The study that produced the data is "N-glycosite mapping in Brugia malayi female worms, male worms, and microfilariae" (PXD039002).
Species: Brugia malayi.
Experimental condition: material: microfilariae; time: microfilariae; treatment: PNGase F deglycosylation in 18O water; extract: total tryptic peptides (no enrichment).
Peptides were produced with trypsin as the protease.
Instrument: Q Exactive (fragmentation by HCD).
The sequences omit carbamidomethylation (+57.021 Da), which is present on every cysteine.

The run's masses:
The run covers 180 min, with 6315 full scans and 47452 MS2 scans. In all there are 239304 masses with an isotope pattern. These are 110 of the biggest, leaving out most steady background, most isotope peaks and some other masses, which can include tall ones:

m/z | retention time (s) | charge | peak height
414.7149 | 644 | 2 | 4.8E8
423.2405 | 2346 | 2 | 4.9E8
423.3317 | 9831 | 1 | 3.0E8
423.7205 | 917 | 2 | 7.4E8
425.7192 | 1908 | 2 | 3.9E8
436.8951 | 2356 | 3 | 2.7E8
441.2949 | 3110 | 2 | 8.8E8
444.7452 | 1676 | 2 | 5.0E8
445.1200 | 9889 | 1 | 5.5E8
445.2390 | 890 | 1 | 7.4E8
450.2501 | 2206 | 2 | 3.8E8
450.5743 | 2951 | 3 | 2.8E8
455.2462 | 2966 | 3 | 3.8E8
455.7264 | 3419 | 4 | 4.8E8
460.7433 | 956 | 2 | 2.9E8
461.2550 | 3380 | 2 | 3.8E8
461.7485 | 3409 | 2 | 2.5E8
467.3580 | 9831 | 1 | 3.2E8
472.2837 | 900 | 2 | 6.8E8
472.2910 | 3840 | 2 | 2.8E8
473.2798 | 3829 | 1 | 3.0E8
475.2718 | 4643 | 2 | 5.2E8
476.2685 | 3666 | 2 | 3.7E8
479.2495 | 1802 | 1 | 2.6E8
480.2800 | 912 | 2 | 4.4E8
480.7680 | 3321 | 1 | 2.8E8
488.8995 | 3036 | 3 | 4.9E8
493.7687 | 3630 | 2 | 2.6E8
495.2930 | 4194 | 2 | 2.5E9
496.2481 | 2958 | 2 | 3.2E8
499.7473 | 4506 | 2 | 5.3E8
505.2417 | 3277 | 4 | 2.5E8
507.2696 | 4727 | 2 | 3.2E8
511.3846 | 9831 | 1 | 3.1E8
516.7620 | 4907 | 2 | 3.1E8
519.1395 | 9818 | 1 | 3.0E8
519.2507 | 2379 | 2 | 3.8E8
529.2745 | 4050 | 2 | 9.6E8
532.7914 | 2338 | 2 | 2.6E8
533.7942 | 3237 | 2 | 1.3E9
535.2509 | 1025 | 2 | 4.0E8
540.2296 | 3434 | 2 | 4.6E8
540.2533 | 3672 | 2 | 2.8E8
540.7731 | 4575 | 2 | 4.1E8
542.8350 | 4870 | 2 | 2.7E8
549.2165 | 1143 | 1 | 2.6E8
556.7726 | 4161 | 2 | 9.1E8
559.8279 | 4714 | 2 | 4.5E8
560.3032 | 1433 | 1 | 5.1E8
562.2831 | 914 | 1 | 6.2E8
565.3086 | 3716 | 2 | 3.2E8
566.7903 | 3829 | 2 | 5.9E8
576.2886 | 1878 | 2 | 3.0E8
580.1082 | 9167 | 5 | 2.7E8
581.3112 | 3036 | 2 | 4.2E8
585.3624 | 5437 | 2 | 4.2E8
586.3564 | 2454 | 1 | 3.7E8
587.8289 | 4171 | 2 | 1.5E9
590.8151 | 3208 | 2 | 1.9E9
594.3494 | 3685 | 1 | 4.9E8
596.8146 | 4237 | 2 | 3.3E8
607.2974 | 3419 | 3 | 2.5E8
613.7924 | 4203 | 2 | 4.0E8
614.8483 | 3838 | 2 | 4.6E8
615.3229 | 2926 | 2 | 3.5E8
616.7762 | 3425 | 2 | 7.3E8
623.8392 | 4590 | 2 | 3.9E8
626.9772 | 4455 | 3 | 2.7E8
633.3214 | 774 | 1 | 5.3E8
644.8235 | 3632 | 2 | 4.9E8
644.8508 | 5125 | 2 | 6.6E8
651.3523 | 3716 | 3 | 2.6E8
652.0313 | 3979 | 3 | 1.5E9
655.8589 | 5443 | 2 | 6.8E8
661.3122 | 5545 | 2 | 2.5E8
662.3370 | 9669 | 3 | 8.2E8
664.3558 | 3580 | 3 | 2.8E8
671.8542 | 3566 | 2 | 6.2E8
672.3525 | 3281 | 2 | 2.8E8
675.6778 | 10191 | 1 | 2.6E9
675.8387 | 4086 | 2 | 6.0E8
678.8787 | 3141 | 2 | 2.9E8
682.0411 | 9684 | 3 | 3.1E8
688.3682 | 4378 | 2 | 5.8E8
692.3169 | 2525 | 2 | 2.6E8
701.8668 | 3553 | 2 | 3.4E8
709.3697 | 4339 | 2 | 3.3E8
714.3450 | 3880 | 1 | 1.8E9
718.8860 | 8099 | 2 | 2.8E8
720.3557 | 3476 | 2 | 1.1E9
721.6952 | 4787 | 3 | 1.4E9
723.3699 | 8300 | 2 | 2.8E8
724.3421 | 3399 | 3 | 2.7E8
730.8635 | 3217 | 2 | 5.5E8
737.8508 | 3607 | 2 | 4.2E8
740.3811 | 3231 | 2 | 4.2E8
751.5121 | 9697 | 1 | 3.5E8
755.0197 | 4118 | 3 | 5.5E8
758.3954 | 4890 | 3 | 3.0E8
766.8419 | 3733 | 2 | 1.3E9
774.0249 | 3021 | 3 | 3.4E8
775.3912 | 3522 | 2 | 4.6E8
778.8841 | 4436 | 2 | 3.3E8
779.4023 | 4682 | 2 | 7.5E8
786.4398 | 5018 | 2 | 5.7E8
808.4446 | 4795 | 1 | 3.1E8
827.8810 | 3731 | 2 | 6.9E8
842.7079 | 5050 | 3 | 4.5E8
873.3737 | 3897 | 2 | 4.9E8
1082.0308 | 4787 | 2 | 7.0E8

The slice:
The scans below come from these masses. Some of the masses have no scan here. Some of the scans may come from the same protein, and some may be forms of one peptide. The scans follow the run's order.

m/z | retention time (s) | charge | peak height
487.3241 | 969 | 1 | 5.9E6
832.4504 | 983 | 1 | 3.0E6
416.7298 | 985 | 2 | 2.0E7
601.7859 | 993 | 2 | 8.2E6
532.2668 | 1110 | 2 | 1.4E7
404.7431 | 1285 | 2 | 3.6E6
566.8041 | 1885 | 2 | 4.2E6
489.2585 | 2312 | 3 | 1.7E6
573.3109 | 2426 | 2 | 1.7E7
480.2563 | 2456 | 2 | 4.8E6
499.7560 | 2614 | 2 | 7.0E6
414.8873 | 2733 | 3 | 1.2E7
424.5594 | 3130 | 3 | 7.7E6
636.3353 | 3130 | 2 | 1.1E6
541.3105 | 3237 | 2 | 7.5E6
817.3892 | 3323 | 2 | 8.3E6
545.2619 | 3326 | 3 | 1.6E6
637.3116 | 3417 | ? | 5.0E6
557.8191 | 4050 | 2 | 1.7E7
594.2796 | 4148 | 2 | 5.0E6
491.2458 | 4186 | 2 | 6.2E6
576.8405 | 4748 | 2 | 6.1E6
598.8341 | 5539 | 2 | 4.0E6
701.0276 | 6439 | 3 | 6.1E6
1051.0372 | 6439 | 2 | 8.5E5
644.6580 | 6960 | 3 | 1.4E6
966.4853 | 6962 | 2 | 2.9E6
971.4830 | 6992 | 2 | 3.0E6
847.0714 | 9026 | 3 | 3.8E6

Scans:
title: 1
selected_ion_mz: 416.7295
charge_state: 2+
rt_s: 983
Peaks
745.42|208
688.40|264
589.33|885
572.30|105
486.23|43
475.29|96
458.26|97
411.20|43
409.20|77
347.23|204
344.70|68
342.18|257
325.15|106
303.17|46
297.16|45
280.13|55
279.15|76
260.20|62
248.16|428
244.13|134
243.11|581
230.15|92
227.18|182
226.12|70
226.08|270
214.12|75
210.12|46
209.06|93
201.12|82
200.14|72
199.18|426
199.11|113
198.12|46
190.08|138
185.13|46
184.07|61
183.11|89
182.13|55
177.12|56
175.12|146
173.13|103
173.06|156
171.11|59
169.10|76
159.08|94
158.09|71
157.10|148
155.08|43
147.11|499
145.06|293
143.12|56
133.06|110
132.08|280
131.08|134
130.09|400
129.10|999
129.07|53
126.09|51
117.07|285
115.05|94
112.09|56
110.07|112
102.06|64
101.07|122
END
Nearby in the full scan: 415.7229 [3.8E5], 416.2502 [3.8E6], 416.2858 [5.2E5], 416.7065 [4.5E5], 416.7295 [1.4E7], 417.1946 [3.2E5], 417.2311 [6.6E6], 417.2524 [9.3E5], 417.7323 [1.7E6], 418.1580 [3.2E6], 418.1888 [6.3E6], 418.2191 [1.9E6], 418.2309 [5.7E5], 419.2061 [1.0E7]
Peak annotations:
147.11	y(1)
248.16	y(2)
347.23	y(3)
475.29	y(4)
589.33	y(5)
688.40	y(6)
344.70	y(6)++
745.42	y(7)
145.06	b(2)
244.13	b(3)
486.23	b(5)
129.10	y(1)-H2O
130.09	y(1)-NH3
230.15	y(2)-H2O
458.26	y(4)-NH3
572.30	y(5)-NH3
226.12	b(3)-H2O
117.07	a(2)
157.10	int GV
173.13	int VT-CO
183.11	int VT-H2O
201.12	int VT
214.12	int VN
243.11	int NQ
342.18	int VNQ
101.07	imm. Q
Shortlist:
1. SGVNQVTK (prob. 0.99)
Source protein: 60S ribosomal protein L7a (bma-rpl-7a.3, A0A1P6CFB8)

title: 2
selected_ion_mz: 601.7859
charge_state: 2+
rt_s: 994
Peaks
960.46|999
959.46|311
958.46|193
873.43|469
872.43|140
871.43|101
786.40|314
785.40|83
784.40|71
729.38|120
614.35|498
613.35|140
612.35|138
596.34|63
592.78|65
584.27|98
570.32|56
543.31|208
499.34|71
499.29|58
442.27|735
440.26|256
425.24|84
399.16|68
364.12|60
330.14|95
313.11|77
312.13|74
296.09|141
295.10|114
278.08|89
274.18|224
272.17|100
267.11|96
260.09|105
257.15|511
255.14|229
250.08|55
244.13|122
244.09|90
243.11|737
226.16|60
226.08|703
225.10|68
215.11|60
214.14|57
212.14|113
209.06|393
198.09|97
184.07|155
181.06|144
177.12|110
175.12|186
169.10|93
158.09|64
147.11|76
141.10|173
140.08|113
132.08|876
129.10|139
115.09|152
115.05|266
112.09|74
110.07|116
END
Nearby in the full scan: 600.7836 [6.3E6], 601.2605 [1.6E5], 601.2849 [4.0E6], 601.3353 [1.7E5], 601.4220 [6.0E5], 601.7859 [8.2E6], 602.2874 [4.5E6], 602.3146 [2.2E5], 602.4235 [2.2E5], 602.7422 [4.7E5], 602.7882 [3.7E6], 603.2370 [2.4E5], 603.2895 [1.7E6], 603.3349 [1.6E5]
Peak annotations:
175.12	y(1)
272.17	y(2)
440.26	y(4)
612.35	y(6)
784.40	y(8)
871.43	y(9)
958.46	y(10)
243.11	b(2)
330.14	b(3)
158.09	y(1)-NH3
255.14	y(2)-NH3
225.10	b(2)-H2O
226.08	b(2)-NH3
312.13	b(3)-H2O
313.11	b(3)-NH3
399.16	b(4)-H2O
215.11	a(2)
244.09	int GDA
260.09	int SGD
112.09	imm. R-NH3
613.35	y(6) isotope
614.35	y(6) 2nd isotope
785.40	y(8) isotope
786.40	y(8) 2nd isotope
872.43	y(9) isotope
873.43	y(9) 2nd isotope
959.46	y(10) isotope
960.46	y(10) 2nd isotope
Shortlist:
1. NQSSGDATPAPR via the M+2 peak (prob. 0.99)
Source protein: BMA-SPR-2 (Bma-spr-2, A0A0H5SBS3)

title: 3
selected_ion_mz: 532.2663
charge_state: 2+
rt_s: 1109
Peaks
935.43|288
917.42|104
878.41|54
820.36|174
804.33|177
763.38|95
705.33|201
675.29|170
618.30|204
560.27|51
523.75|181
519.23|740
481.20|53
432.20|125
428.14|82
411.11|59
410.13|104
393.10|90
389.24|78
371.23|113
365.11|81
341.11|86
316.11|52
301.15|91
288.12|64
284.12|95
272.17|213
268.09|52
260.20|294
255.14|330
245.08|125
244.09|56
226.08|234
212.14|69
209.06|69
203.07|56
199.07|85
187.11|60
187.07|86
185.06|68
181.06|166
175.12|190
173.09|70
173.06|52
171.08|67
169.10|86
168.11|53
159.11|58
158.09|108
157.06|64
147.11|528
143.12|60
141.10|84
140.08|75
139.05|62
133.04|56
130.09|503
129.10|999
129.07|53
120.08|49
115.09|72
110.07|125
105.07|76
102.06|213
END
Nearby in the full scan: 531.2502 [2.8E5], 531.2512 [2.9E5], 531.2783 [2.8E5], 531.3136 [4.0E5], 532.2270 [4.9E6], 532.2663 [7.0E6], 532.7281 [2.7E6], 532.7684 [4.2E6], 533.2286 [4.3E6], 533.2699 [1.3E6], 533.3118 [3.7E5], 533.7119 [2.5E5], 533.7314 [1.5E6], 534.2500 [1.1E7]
Peak annotations:
147.11	y(1)
260.20	y(2)
389.24	y(3)
763.38	y(7)
878.41	y(8)
935.43	y(9)
301.15	b(3)
560.27	b(6)
675.29	b(7)
804.33	b(8)
917.42	b(9)
129.10	y(1)-H2O
130.09	y(1)-NH3
371.23	y(3)-H2O
168.11	b(2)-H2O
169.10	b(2)-NH3
284.12	b(3)-NH3
523.75	precursor-NH3++
288.12	int TAD
316.11	int ADE
102.06	imm. E
Shortlist:
1. KGDSTADELK (prob. 0.95)
Source protein: 60S ribosomal protein L13 (bma-rpl-13, A0A1S0T0D4)

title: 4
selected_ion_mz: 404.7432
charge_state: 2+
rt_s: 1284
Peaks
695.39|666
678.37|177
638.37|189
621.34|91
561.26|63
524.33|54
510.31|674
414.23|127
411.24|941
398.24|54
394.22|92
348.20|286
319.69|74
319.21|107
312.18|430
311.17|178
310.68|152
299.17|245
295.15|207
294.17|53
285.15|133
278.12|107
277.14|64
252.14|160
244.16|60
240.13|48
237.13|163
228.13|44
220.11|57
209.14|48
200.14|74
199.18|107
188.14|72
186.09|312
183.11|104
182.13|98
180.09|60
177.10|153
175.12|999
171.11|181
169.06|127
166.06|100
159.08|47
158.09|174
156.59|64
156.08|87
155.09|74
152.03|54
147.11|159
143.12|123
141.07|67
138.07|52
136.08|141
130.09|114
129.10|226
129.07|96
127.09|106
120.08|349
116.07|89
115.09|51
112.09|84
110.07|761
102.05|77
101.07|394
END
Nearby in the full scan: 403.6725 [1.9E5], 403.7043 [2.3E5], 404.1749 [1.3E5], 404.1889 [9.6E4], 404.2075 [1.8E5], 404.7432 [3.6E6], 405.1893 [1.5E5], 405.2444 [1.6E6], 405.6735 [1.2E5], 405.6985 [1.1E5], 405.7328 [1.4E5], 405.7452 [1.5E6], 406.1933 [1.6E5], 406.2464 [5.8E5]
Peak annotations:
175.12	y(1)
312.18	y(2)
411.24	y(3)
510.31	y(4)
638.37	y(5)
319.69	y(5)++
695.39	y(6)
348.20	y(6)++
171.11	b(2)
299.17	b(3)
398.24	b(4)
158.09	y(1)-NH3
294.17	y(2)-H2O
295.15	y(2)-NH3
394.22	y(3)-NH3
621.34	y(5)-NH3
311.17	y(5)-NH3++
678.37	y(6)-NH3
143.12	a(2)
186.09	int GQ
200.14	int QV-CO
209.14	int VH-CO
228.13	int QV
237.13	int VH
285.15	int GQV
101.07	imm. Q
110.07	imm. H
112.09	imm. R-NH3
Shortlist:
1. LGQVVHR (prob. 0.99)
Source protein: 60S ribosomal protein L7a (bma-rpl-7a.3, A0A1P6CFB8)

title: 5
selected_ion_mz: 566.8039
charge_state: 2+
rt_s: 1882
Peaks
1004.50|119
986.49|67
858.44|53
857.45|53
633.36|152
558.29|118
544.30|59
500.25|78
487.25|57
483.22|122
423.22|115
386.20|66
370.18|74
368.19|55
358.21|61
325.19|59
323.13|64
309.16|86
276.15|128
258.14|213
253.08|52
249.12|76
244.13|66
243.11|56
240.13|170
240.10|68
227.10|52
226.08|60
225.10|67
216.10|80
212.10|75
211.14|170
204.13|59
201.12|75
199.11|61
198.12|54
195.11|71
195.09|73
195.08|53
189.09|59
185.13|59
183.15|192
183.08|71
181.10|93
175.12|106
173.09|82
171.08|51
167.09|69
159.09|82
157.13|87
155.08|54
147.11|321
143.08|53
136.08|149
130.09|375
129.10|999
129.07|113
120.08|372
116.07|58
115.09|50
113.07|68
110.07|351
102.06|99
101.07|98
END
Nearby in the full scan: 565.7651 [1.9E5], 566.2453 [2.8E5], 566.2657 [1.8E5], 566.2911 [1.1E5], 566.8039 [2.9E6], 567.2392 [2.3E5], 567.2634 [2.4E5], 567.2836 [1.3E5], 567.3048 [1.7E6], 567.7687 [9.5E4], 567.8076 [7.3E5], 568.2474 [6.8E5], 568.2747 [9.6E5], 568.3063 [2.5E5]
Peak annotations:
147.11	y(1)
276.15	y(2)
423.22	y(3)
633.36	y(5)
1004.50	y(8)
258.14	b(2)
386.20	b(3)
500.25	b(4)
857.45	b(7)
986.49	b(8)
129.10	y(1)-H2O
130.09	y(1)-NH3
240.13	b(2)-H2O
368.19	b(3)-H2O
483.22	b(4)-NH3
358.21	a(3)
558.29	precursor-NH3++
325.19	int NPL
487.25	int PLFE
101.07	imm. Q
102.06	imm. E
120.08	imm. F
Shortlist:
1. KEQNPLFEK (prob. 0.99)
Source protein: 60S ribosomal protein L7a (bma-rpl-7a.3, A0A1P6CFB8)

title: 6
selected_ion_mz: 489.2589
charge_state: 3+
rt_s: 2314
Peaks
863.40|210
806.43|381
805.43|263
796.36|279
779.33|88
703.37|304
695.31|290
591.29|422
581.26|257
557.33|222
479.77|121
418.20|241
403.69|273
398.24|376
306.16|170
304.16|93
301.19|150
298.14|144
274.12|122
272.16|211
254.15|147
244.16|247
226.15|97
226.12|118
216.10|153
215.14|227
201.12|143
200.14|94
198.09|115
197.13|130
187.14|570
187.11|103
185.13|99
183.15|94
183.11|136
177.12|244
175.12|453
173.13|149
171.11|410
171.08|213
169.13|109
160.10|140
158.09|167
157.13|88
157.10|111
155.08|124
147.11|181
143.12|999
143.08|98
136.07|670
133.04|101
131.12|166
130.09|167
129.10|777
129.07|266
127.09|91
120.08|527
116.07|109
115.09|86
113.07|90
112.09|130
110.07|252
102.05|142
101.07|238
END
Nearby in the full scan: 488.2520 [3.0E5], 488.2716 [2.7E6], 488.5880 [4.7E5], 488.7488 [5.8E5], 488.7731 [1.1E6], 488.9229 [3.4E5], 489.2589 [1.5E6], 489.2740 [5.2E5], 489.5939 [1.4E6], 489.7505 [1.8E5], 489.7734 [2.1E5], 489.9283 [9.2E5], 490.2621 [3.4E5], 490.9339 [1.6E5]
Peak annotations:
175.12	y(1)
304.16	y(2)
418.20	y(3)
581.26	y(4)
695.31	y(5)
796.36	y(6)
557.33	b(5)
158.09	y(1)-NH3
779.33	y(6)-NH3
102.05	imm. E
112.09	imm. R-NH3
136.07	imm. Y
Shortlist:
1. LKDTVITNYNER (prob. 0.99)
Source protein: 60S ribosomal protein L7a (bma-rpl-7a.3, A0A1P6CFB8)

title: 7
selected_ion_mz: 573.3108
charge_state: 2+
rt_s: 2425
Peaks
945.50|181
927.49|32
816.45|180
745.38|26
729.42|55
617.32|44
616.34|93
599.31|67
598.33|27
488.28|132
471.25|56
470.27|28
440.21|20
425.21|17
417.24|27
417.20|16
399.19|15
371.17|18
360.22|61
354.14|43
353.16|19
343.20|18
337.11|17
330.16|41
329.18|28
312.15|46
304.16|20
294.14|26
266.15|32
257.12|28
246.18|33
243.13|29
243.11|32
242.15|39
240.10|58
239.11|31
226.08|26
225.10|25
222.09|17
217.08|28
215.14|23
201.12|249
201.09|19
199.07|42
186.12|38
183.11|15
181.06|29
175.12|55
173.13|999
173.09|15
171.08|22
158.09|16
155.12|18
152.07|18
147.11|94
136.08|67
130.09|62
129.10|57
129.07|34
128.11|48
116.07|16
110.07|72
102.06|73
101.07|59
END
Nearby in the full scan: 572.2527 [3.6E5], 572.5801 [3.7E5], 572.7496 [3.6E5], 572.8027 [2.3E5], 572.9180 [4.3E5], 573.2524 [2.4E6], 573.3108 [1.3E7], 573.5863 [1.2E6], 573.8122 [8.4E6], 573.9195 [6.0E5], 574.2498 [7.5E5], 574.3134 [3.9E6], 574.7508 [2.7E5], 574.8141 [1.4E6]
Peak annotations:
147.11	y(1)
246.18	y(2)
360.22	y(3)
488.28	y(4)
616.34	y(5)
729.42	y(6)
816.45	y(7)
945.50	y(8)
201.12	b(2)
330.16	b(3)
417.20	b(4)
129.10	y(1)-H2O
130.09	y(1)-NH3
343.20	y(3)-NH3
470.27	y(4)-H2O
471.25	y(4)-NH3
599.31	y(5)-NH3
927.49	y(8)-H2O
183.11	b(2)-H2O
312.15	b(3)-H2O
399.19	b(4)-H2O
173.13	a(2)
199.07	int ES-H2O
215.14	int LE-CO
217.08	int ES
242.15	int LQ
243.11	int QN
243.13	int LE
257.12	int QQ
329.18	int SLQ
371.17	int QQN
101.07	imm. Q
102.06	imm. E
Shortlist:
1. SLESLQQNVK (prob. 0.99)
Source protein: 60S ribosomal protein L13 (bma-rpl-13, A0A1S0T0D4)

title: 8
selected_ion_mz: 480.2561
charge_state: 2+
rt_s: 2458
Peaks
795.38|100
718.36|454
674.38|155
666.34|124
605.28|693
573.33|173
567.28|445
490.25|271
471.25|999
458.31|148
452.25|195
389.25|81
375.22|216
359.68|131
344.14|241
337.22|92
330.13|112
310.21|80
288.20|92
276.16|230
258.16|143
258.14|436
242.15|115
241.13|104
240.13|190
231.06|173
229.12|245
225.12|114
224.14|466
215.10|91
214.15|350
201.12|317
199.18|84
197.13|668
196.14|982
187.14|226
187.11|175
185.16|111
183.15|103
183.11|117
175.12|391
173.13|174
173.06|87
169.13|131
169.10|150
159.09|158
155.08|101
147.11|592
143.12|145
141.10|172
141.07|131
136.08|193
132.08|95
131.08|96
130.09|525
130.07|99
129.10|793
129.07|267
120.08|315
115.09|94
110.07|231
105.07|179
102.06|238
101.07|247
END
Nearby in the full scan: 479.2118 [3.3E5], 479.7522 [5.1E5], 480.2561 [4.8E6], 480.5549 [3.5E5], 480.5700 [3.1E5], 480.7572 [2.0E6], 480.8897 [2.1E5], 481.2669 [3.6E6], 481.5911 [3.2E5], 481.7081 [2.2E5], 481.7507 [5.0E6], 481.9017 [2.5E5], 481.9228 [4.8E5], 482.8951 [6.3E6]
Peak annotations:
147.11	y(1)
276.16	y(2)
375.22	y(3)
490.25	y(4)
605.28	y(5)
718.36	y(6)
359.68	y(6)++
242.15	b(2)
129.10	y(1)-H2O
130.09	y(1)-NH3
258.14	y(2)-H2O
224.14	b(2)-H2O
225.12	b(2)-NH3
337.22	b(3)-H2O
452.25	b(4)-H2O
567.28	b(5)-H2O
666.34	b(6)-H2O
795.38	b(7)-H2O
101.07	a(1)
214.15	a(2)
471.25	precursor-H2O++
187.11	int DV-CO
201.12	int ID-CO
215.10	int DV
229.12	int ID
231.06	int DD
330.13	int DDV
344.14	int IDD
102.06	imm. E
Shortlist:
1. QLIDDVEK (prob. 0.99)
Source protein: 26S proteasome non-ATPase regulatory subunit 6 (bma-rpn-7, A0A0J9Y1C6)

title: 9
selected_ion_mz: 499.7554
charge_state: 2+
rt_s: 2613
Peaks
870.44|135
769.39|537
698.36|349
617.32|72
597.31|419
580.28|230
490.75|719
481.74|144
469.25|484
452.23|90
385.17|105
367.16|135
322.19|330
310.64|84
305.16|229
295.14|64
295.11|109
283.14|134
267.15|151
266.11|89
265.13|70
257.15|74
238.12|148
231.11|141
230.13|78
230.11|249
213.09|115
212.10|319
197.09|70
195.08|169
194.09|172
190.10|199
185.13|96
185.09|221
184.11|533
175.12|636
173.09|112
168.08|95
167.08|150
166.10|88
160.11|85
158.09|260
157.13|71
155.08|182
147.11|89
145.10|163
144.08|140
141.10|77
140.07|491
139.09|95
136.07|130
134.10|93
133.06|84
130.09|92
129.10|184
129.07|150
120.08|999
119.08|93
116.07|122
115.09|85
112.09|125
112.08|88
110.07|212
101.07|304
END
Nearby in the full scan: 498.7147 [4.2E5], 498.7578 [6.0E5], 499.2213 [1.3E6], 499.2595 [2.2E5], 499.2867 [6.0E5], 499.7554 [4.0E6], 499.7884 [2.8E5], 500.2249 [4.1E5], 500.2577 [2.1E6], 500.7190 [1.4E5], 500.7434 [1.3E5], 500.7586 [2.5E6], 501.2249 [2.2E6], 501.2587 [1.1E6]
Peak annotations:
175.12	y(1)
322.19	y(2)
469.25	y(3)
597.31	y(4)
698.36	y(5)
769.39	y(6)
870.44	y(7)
230.11	b(2)
158.09	y(1)-NH3
305.16	y(2)-NH3
452.23	y(3)-NH3
580.28	y(4)-NH3
212.10	b(2)-H2O
213.09	b(2)-NH3
283.14	b(3)-H2O
385.17	b(4)-NH3
101.07	a(1)
490.75	precursor-H2O++
145.10	int TA-CO
155.08	int TA-H2O
173.09	int TA
267.15	int FF-CO
295.14	int FF
112.09	imm. R-NH3
120.08	imm. F
Shortlist:
1. QTATQFFR (prob. 0.99)
Source protein: 60S ribosomal protein L7a (bma-rpl-7a.3, A0A1P6CFB8)

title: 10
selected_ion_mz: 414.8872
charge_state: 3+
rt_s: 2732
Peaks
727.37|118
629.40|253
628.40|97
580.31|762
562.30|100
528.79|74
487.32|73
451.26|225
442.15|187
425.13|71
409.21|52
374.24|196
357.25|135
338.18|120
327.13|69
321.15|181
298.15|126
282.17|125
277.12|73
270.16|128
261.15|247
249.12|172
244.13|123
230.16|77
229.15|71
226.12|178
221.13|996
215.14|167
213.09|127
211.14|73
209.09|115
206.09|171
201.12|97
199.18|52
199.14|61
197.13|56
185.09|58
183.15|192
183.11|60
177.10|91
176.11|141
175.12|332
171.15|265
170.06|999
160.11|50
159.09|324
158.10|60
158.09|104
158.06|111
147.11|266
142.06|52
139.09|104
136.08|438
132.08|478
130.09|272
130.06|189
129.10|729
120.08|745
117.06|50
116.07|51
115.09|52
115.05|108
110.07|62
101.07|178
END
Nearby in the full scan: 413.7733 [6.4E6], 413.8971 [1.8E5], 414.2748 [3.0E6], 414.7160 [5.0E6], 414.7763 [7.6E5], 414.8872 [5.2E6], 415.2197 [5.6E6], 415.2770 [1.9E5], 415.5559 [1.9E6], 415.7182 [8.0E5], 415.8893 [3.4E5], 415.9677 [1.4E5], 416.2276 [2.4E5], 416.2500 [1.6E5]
Peak annotations:
147.11	y(1)
261.15	y(2)
374.24	y(3)
487.32	y(4)
528.79	y(9)++
158.10	b(2)++
321.15	b(5)++
129.10	y(1)-H2O
130.09	y(1)-NH3
244.13	y(2)-NH3
298.15	b(2)-NH3
409.21	precursor-NH3+++
159.09	imm. W
Shortlist:
1. WKPDNDLLNK (prob. 0.99)
Source protein: BMA-SPR-2 (Bma-spr-2, A0A0H5SBS3)

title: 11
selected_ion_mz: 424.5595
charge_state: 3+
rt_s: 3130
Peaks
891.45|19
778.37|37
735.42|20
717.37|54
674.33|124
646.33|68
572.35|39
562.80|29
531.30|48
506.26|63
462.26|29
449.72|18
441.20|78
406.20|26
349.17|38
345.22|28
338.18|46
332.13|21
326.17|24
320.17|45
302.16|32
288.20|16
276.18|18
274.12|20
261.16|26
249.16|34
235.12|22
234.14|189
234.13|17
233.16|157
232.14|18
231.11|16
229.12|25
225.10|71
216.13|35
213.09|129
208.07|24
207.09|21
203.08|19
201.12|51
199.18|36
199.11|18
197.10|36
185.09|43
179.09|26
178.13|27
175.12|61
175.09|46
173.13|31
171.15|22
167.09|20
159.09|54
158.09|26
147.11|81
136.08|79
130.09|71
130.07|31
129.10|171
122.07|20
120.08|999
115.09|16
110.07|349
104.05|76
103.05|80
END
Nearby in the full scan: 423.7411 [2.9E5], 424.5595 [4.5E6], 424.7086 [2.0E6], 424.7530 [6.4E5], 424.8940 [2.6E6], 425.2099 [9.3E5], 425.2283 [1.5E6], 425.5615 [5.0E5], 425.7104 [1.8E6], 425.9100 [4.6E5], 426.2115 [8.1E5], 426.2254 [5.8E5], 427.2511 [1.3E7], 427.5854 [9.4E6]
Peak annotations:
147.11	y(1)
234.14	y(2)
349.17	y(3)
175.09	y(3)++
462.26	y(4)
674.33	y(6)
406.20	y(7)++
449.72	y(8)++
506.26	y(9)++
562.80	y(10)++
261.16	b(2)
129.10	y(1)-H2O
130.09	y(1)-NH3
216.13	y(2)-H2O
233.16	a(2)
173.13	int LS-CO
185.09	int PD-CO
197.10	int SH-CO
201.12	int LS
207.09	int SH-H2O
213.09	int PD
225.10	int SH
229.12	int DI
235.12	int HP
320.17	int LSH-H2O
326.17	int PDI
338.18	int LSH
441.20	int PDID
110.07	imm. H
120.08	imm. F
Shortlist:
1. FLLSHPDIDSK (prob. 0.99)
Source protein: 26S proteasome non-ATPase regulatory subunit 6 (bma-rpn-7, A0A0J9Y1C6)
Another precursor seems to contribute: MADWLGR (2+), giving y(1) 175.12, b(2) 203.08, y(2) 232.14, y(3) 345.22, y(4) 531.30, y(5) 646.33, y(6) 717.37

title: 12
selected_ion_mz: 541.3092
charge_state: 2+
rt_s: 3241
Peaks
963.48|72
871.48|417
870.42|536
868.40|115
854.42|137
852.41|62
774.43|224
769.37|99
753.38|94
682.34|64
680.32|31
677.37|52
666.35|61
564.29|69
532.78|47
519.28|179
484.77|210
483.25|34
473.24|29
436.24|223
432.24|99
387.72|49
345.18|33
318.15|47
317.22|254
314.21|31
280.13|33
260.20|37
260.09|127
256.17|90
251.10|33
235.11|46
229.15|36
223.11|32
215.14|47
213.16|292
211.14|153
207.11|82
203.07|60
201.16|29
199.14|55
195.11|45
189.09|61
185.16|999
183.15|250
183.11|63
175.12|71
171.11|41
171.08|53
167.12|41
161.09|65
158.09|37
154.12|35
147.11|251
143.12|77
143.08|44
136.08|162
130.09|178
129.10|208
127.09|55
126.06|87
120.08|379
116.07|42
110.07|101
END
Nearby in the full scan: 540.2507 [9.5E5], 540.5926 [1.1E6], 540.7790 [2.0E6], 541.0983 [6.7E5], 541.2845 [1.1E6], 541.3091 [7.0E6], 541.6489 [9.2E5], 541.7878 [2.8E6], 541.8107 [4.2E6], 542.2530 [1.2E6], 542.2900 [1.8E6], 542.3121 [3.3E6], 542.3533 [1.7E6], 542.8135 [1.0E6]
Peak annotations:
175.12	y(1)
564.29	y(4)
677.37	y(5)
774.43	y(6)
387.72	y(6)++
871.48	y(7)
436.24	y(7)++
484.77	y(8)++
211.14	b(2)
158.09	y(1)-NH3
183.15	a(2)
120.08	imm. F
Shortlist:
1. IPPPINQFR (prob. 0.99)
Source protein: 60S ribosomal protein L7a (bma-rpl-7a.3, A0A1P6CFB8)

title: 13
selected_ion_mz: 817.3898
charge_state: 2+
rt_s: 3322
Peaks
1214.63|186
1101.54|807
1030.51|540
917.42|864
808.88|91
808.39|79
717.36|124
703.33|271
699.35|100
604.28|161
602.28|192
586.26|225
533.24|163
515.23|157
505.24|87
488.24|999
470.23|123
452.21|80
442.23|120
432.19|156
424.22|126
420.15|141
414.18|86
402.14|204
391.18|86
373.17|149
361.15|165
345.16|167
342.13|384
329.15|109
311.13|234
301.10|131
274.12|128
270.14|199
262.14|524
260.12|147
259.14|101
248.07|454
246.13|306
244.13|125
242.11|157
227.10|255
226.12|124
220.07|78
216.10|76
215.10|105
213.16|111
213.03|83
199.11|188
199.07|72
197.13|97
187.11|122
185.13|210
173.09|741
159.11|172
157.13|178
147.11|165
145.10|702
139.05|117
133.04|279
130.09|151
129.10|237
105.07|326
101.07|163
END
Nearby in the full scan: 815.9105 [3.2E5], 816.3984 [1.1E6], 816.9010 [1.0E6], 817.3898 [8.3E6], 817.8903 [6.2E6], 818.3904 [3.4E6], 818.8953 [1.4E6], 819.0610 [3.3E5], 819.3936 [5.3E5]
Peak annotations:
147.11	y(1)
262.14	y(2)
391.18	y(3)
488.24	y(4)
602.28	y(5)
703.33	y(6)
917.42	y(8)
1030.51	y(9)
1101.54	y(10)
1214.63	y(11)
173.09	b(2)
260.12	b(3)
420.15	b(4)
533.24	b(5)
604.28	b(6)
717.36	b(7)
129.10	y(1)-H2O
130.09	y(1)-NH3
244.13	y(2)-H2O
373.17	y(3)-H2O
470.23	y(4)-H2O
242.11	b(3)-H2O
402.14	b(4)-H2O
515.23	b(5)-H2O
586.26	b(6)-H2O
699.35	b(7)-H2O
145.10	a(2)
505.24	a(5)
808.39	precursor-H2O++
808.88	precursor-NH3++
157.13	int IA-CO
185.13	int IA
187.11	int VD-CO
199.11	int PE-CO
213.16	int IV
215.10	int VD
216.10	int TN
220.07	int SC-CO
227.10	int PE
246.13	int CI-CO
248.07	int SC
274.12	int CI
342.13	int PED
345.16	int CIA
361.15	int SCI
432.19	int ASCI
133.04	imm. C(cam)
Shortlist:
1. TASCIAIVDTNPEDK (prob. 0.99)
Source protein: 60S ribosomal protein L7a (bma-rpl-7a.3, A0A1P6CFB8)

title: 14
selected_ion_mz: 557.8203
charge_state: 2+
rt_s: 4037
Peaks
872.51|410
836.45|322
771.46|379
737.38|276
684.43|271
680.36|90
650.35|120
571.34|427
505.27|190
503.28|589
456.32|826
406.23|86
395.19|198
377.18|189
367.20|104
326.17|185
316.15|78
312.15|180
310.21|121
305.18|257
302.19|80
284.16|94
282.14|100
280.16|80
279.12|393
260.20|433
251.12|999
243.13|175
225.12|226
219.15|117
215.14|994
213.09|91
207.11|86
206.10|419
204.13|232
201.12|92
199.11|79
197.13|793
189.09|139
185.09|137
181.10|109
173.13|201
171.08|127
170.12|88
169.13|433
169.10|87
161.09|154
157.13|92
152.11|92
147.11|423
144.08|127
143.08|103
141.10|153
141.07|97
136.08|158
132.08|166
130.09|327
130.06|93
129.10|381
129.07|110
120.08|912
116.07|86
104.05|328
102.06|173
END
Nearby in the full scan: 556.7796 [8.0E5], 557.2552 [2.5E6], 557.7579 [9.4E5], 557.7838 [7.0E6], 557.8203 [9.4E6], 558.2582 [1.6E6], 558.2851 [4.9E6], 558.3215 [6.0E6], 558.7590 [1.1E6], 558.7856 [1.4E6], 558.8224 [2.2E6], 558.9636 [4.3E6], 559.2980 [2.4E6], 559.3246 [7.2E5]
Peak annotations:
147.11	y(1)
260.20	y(2)
456.32	y(4)
571.34	y(5)
684.43	y(6)
771.46	y(7)
872.51	y(8)
243.13	b(2)
129.10	y(1)-H2O
130.09	y(1)-NH3
225.12	b(2)-H2O
326.17	b(3)-H2O
102.06	a(1)
215.14	a(2)
310.21	int PVL
312.15	int DPV
316.15	int SID
Shortlist:
1. ELTSIDPVLK (prob. 0.99)
Source protein: BMA-TTR-51 (bma-ttr-51, A0A0K0JFV0)

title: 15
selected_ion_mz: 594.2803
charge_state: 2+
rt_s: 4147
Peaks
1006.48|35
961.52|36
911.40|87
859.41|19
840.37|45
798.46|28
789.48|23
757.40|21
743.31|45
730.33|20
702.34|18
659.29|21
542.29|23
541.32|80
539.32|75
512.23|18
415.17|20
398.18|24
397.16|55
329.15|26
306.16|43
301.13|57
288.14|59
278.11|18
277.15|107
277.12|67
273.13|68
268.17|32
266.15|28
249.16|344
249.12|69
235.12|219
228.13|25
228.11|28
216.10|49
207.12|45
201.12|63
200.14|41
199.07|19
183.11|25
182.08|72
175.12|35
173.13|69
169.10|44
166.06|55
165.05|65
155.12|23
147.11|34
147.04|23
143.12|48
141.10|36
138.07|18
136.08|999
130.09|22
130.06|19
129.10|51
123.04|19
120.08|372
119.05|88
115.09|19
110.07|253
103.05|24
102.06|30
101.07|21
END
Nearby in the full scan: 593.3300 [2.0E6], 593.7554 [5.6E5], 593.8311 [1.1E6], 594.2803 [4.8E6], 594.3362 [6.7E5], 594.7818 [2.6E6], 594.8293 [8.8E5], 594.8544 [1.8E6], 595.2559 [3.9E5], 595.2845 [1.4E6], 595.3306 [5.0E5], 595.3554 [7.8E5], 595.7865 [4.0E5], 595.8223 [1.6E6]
Peak annotations:
182.08	y(1)
329.15	y(2)
743.31	y(5)
840.37	y(6)
911.40	y(7)
277.15	b(2)
859.41	b(7)
1006.48	b(8)
249.16	a(2)
141.10	int AP-CO
169.10	int AP
207.12	int PH-CO
235.12	int PH
273.13	int HY-CO
278.11	int YN
301.13	int HY
306.16	int APH
398.18	int PHY
415.17	int HYN
512.23	int PHYN
659.29	int PHYNF
110.07	imm. H
120.08	imm. F
136.08	imm. Y
Shortlist:
1. YLAPHYNFY (prob. 0.65)
2. none of these (prob. 0.35)
Source protein: 26S proteasome non-ATPase regulatory subunit 6 (bma-rpn-7, A0A0J9Y1C6), if the peptide is right

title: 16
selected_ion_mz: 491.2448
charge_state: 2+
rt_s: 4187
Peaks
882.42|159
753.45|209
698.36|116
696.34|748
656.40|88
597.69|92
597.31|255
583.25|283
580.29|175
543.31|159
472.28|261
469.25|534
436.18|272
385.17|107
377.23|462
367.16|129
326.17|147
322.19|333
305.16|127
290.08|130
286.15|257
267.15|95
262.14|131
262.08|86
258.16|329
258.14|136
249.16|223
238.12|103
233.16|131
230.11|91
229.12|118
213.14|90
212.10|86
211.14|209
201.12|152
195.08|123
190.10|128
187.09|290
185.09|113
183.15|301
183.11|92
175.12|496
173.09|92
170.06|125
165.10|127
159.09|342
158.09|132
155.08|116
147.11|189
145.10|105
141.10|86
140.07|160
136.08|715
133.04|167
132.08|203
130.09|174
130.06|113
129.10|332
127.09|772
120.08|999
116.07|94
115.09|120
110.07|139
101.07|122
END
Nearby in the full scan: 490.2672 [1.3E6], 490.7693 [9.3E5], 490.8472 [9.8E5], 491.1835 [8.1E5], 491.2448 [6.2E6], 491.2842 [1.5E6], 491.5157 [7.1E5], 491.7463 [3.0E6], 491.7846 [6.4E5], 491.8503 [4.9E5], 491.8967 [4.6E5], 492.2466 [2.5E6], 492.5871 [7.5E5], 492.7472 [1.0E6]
Compared with scan 9, this peptide measures about 17.02 Da lighter. Recurring here: that scan's y(1), y(2), y(3), y(4) and y(5).
Peak annotations:
175.12	y(1)
322.19	y(2)
469.25	y(3)
597.31	y(4)
698.36	y(5)
385.17	b(4)
158.09	y(1)-NH3
305.16	y(2)-NH3
580.29	y(4)-NH3
195.08	b(2)-H2O
367.16	b(4)-H2O
185.09	a(2)
101.07	imm. Q
120.08	imm. F
Shortlist:
1. [Gln->pyro-Glu]-QTATQFFR (prob. 0.99)
Source protein: 60S ribosomal protein L7a (bma-rpl-7a.3, A0A1P6CFB8)

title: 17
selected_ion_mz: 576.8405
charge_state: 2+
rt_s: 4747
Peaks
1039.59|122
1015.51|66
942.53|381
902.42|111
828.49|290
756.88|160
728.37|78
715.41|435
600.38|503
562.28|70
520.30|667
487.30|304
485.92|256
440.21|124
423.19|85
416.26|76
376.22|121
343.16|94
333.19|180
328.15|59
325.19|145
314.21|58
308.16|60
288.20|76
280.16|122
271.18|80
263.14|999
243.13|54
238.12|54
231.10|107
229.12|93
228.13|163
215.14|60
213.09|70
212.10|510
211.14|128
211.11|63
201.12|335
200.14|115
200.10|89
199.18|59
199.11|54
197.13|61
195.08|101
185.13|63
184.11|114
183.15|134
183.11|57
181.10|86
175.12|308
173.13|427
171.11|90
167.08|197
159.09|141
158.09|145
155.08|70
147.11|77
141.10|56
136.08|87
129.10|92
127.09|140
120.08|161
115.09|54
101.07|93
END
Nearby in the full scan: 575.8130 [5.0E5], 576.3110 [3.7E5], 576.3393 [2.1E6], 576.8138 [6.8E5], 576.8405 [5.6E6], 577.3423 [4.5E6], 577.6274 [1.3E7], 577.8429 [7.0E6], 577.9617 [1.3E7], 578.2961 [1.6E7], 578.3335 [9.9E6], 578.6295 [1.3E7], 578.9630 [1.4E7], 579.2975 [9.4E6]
Peak annotations:
175.12	y(1)
288.20	y(2)
416.26	y(3)
487.30	y(4)
600.38	y(5)
715.41	y(6)
828.49	y(7)
942.53	y(8)
1039.59	y(9)
520.30	y(9)++
211.14	b(2)
325.19	b(3)
158.09	y(1)-NH3
271.18	y(2)-NH3
308.16	b(3)-NH3
183.15	a(2)
343.16	int NLD
440.21	int PNLD
101.07	imm. Q
Shortlist:
1. IPNLDIAQLR (prob. 0.99)
Source protein: 26S proteasome non-ATPase regulatory subunit 6 (bma-rpn-7, A0A0J9Y1C6)

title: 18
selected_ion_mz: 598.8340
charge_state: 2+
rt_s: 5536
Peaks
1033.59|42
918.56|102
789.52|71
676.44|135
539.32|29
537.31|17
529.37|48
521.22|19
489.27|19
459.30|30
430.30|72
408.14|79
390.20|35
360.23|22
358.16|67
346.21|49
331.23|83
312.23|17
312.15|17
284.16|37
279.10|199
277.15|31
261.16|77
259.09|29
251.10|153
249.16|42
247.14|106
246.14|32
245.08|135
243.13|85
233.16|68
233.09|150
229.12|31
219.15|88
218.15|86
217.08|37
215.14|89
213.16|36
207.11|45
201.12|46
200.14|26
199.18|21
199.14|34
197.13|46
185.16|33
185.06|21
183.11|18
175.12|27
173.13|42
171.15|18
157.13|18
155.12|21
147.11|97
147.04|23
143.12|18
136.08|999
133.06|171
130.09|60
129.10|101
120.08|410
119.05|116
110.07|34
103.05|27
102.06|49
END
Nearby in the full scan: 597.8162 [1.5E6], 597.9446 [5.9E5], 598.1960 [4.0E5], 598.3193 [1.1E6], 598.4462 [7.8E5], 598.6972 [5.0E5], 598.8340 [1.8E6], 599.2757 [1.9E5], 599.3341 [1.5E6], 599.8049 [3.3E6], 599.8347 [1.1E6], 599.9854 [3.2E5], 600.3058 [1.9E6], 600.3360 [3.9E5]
Peak annotations:
147.11	y(1)
218.15	y(2)
331.23	y(3)
430.30	y(4)
529.37	y(5)
676.44	y(6)
789.52	y(7)
918.56	y(8)
1033.59	y(9)
279.10	b(2)
408.14	b(3)
521.22	b(4)
129.10	y(1)-H2O
130.09	y(1)-NH3
200.14	y(2)-H2O
201.12	y(2)-NH3
251.10	a(2)
171.15	int VV-CO
185.16	int VL-CO
199.14	int VV
213.16	int VL
215.14	int EL-CO
217.08	int DE-CO
219.15	int FV-CO
233.16	int LF-CO
243.13	int EL
245.08	int DE
247.14	int FV
261.16	int LF
312.23	int VVL
346.21	int FVV
358.16	int DEL
360.23	int LFV
390.20	int ELF
459.30	int LFVV
489.27	int ELFV
102.06	imm. E
120.08	imm. F
136.08	imm. Y
Shortlist:
1. YDELFVVLAK (prob. 0.99)
Source protein: 26S proteasome non-ATPase regulatory subunit 6 (bma-rpn-7, A0A0J9Y1C6)

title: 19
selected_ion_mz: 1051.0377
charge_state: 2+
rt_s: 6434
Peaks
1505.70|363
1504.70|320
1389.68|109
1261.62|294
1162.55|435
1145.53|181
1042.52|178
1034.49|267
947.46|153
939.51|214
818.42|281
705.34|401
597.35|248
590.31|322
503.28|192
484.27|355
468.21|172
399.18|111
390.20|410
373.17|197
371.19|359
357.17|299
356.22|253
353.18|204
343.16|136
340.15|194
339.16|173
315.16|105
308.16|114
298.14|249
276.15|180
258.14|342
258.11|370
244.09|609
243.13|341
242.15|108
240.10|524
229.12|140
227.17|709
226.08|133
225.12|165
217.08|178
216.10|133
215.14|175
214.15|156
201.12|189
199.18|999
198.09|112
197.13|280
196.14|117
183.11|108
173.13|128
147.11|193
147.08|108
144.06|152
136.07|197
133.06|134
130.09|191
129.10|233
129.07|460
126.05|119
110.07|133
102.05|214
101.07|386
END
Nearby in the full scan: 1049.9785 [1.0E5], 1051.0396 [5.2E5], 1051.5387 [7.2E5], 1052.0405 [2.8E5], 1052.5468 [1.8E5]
Peak annotations:
147.11	y(1)
276.15	y(2)
390.20	y(3)
503.28	y(4)
590.31	y(5)
705.34	y(6)
818.42	y(7)
947.46	y(8)
1034.49	y(9)
1162.55	y(10)
1261.62	y(11)
1389.68	y(12)
1504.70	y(13)
227.17	b(2)
356.22	b(3)
484.27	b(4)
597.35	b(5)
939.51	b(8)
129.10	y(1)-H2O
130.09	y(1)-NH3
258.14	y(2)-H2O
373.17	y(3)-NH3
1145.53	y(10)-NH3
199.18	a(2)
1042.52	precursor-NH3++
173.13	int SL-CO
183.11	int SL-H2O
198.09	int QS-H2O
201.12	int SL
214.15	int QI-CO
215.14	int LE-CO
216.10	int QS
217.08	int SE
225.12	int LE-H2O
229.12	int ID
240.10	int EQ-H2O
242.15	int QI
243.13	int LE
244.09	int DQ
258.11	int EQ
315.16	int VQS
343.16	int DQV
353.18	int LEQ-H2O
357.17	int QID
371.19	int LEQ
101.07	imm. Q
102.05	imm. E
1505.70	y(13) isotope
Shortlist:
1. ILEQIDQVQSEIDSLNEK (prob. 0.99)
Source protein: BMA-SPR-2 (Bma-spr-2, A0A0H5SBS3)

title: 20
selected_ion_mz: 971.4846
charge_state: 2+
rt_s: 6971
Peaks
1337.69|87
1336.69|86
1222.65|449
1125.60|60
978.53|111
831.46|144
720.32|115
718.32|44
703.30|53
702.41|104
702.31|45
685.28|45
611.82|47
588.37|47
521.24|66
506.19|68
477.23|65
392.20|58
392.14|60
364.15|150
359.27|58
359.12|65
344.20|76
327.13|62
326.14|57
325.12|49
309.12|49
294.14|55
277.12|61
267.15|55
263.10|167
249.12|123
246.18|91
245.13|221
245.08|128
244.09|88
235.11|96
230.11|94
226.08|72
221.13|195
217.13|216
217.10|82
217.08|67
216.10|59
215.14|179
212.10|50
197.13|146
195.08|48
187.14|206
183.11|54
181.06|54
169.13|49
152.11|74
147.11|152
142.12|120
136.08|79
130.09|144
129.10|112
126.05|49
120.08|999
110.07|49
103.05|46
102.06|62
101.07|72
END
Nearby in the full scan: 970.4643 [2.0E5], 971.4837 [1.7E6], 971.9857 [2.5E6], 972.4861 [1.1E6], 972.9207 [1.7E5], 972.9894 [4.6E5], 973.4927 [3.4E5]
Peak annotations:
147.11	y(1)
246.18	y(2)
359.27	y(3)
588.37	y(5)
702.41	y(6)
831.46	y(7)
978.53	y(8)
1125.60	y(9)
1222.65	y(10)
611.82	y(10)++
1336.69	y(11)
215.14	b(2)
477.23	b(4)
720.32	b(6)
129.10	y(1)-H2O
130.09	y(1)-NH3
197.13	b(2)-H2O
344.20	b(3)-H2O
702.31	b(6)-H2O
703.30	b(6)-NH3
187.14	a(2)
212.10	int NP
216.10	int NT
217.08	int DE-CO
217.13	int PF-CO
221.13	int TF-CO
226.08	int EN-H2O
230.11	int TQ
235.11	int FD-CO
244.09	int EN
245.08	int DE
245.13	int PF
249.12	int TF
263.10	int FD
277.12	int FE
359.12	int DEN
364.15	int TFD
392.14	int FDE
392.20	int PFF
506.19	int FDEN
521.24	int PFFE
101.07	imm. Q
102.06	imm. E
120.08	imm. F
1337.69	y(11) isotope
Shortlist:
1. LTFDENPFFENTQLVK (prob. 0.99)
Source protein: BMA-SPR-2 (Bma-spr-2, A0A0H5SBS3)

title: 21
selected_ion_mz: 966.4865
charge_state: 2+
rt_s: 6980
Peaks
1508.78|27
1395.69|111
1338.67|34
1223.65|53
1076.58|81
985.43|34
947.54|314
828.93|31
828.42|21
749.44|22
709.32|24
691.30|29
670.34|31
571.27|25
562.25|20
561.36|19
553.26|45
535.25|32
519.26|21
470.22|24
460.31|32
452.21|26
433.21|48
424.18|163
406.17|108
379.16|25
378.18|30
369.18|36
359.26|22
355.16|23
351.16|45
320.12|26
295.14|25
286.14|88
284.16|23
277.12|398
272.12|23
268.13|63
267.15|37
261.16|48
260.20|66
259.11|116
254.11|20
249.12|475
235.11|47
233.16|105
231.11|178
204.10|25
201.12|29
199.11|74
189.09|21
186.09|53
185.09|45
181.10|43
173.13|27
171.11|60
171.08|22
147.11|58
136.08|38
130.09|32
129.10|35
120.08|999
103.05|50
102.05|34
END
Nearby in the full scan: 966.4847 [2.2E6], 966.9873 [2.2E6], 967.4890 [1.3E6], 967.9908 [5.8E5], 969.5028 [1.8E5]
Peak annotations:
147.11	y(1)
260.20	y(2)
359.26	y(3)
460.31	y(4)
561.36	y(5)
749.44	y(7)
947.54	y(9)
1076.58	y(10)
1223.65	y(11)
1338.67	y(12)
1395.69	y(13)
1508.78	y(14)
828.42	y(15)++
277.12	b(2)
424.18	b(3)
709.32	b(6)
985.43	b(8)
129.10	y(1)-H2O
130.09	y(1)-NH3
259.11	b(2)-H2O
406.17	b(3)-H2O
519.26	b(4)-H2O
691.30	b(6)-H2O
102.05	a(1)
249.12	a(2)
171.08	int TS-H2O
171.11	int LG
173.13	int TV-CO
181.10	int PT-H2O
189.09	int TS
199.11	int PT
201.12	int TV
233.16	int FL-CO
261.16	int FL
267.15	int FF-CO
286.14	int LGD
295.14	int FF
320.12	int GDF
433.21	int FLGD
120.08	imm. F
828.93	y(15)++ isotope
Shortlist:
1. EFFLGDFEPTSTTTVIK (prob. 0.99)
Source protein: BMA-SPR-2 (Bma-spr-2, A0A0H5SBS3)

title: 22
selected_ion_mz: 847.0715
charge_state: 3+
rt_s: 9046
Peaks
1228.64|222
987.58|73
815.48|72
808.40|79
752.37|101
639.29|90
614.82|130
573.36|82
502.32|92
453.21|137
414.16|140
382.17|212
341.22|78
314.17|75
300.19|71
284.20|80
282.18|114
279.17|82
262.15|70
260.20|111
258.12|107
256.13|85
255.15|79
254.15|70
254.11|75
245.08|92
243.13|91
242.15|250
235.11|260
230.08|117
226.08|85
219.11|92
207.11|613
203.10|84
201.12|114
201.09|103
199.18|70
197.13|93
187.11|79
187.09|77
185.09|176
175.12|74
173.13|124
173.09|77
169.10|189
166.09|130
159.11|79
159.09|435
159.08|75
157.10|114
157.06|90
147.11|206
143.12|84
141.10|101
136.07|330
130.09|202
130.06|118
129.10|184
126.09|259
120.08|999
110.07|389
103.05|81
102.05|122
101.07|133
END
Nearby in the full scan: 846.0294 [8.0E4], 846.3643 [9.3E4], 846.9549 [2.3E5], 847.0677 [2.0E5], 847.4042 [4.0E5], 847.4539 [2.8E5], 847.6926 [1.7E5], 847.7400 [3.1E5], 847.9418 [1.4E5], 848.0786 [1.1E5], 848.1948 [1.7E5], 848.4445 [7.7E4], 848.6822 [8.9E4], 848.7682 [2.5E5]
Peak annotations:
147.11	y(1)
260.20	y(2)
502.32	y(4)
573.36	y(5)
815.48	y(7)
1228.64	y(11)
614.82	y(11)++
235.11	b(2)
382.17	b(3)
453.21	b(4)
639.29	b(5)
752.37	b(6)
129.10	y(1)-H2O
130.09	y(1)-NH3
207.11	a(2)
157.10	int PS-CO
173.09	int AE-CO
173.13	int LS-CO
185.09	int PS
201.09	int AE
201.12	int LS
219.11	int FA
230.08	int DN
243.13	int EI
245.08	int DE
258.12	int AW
314.17	int EIA
414.16	int DPSN
101.07	imm. Q
102.05	imm. E
120.08	imm. F
159.09	imm. W
Shortlist:
1. SFFAWLSDNQDPSNDEIAELIK (prob. 0.99)
Source protein: BMA-SPR-2 (Bma-spr-2, A0A0H5SBS3)

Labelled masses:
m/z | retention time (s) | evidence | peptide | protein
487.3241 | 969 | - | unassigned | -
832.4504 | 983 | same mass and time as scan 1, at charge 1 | SGVNQVTK | bma-rpl-7a.3
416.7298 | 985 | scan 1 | SGVNQVTK | bma-rpl-7a.3
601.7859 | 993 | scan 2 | NQSSGDATPAPR via the M+2 peak | Bma-spr-2
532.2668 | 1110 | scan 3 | KGDSTADELK | bma-rpl-13
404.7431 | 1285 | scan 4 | LGQVVHR | bma-rpl-7a.3
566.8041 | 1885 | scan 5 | KEQNPLFEK | bma-rpl-7a.3
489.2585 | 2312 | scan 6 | LKDTVITNYNER | bma-rpl-7a.3
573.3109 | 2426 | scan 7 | SLESLQQNVK | bma-rpl-13
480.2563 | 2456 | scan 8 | QLIDDVEK | bma-rpn-7
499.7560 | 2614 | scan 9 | QTATQFFR | bma-rpl-7a.3
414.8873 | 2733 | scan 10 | WKPDNDLLNK | Bma-spr-2
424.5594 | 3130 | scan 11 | FLLSHPDIDSK | bma-rpn-7
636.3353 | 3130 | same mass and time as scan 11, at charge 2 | FLLSHPDIDSK | bma-rpn-7
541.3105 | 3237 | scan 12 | IPPPINQFR | bma-rpl-7a.3
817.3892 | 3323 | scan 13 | TASCIAIVDTNPEDK | bma-rpl-7a.3
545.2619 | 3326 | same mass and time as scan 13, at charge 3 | TASCIAIVDTNPEDK | bma-rpl-7a.3
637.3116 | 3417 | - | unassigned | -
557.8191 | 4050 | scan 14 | ELTSIDPVLK | bma-ttr-51
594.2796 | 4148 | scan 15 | YLAPHYNFY (uncertain) | bma-rpn-7, if the peptide is right
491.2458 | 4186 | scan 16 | [Gln->pyro-Glu]-QTATQFFR | bma-rpl-7a.3
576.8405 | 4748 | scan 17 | IPNLDIAQLR | bma-rpn-7
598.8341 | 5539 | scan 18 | YDELFVVLAK | bma-rpn-7
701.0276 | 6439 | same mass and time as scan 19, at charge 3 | ILEQIDQVQSEIDSLNEK | Bma-spr-2
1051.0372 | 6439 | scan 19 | ILEQIDQVQSEIDSLNEK | Bma-spr-2
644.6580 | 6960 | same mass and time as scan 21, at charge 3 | EFFLGDFEPTSTTTVIK | Bma-spr-2
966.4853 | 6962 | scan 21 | EFFLGDFEPTSTTTVIK | Bma-spr-2
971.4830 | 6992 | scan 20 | LTFDENPFFENTQLVK | Bma-spr-2
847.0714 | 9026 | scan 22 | SFFAWLSDNQDPSNDEIAELIK | Bma-spr-2

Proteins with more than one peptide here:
- Scans 1, 4, 5, 6, 9, 12, 13 and 16: 7 peptides of 60S ribosomal protein L7a (bma-rpl-7a.3, A0A1P6CFB8). These scans cover residues 26-34, 76-84, 90-97, 138-145, 190-196, 198-212 and 218-229 of its 265 residues.
- Scans 2, 10, 19, 20, 21 and 22: 6 peptides of BMA-SPR-2 (Bma-spr-2, A0A0H5SBS3). These scans cover residues 32-49, 127-169 and 174-207 of its 252 residues.
- Scans 3 and 7: 2 peptides of 60S ribosomal protein L13 (bma-rpl-13, A0A1S0T0D4). These scans cover residues 106-115 and 136-145 of its 212 residues.
- Scans 8, 11, 17 and 18: 4 peptides of 26S proteasome non-ATPase regulatory subunit 6 (bma-rpn-7, A0A0J9Y1C6). These scans cover residues 11-18, 24-44 and 286-295 of its 408 residues. Scan 15 may belong here too.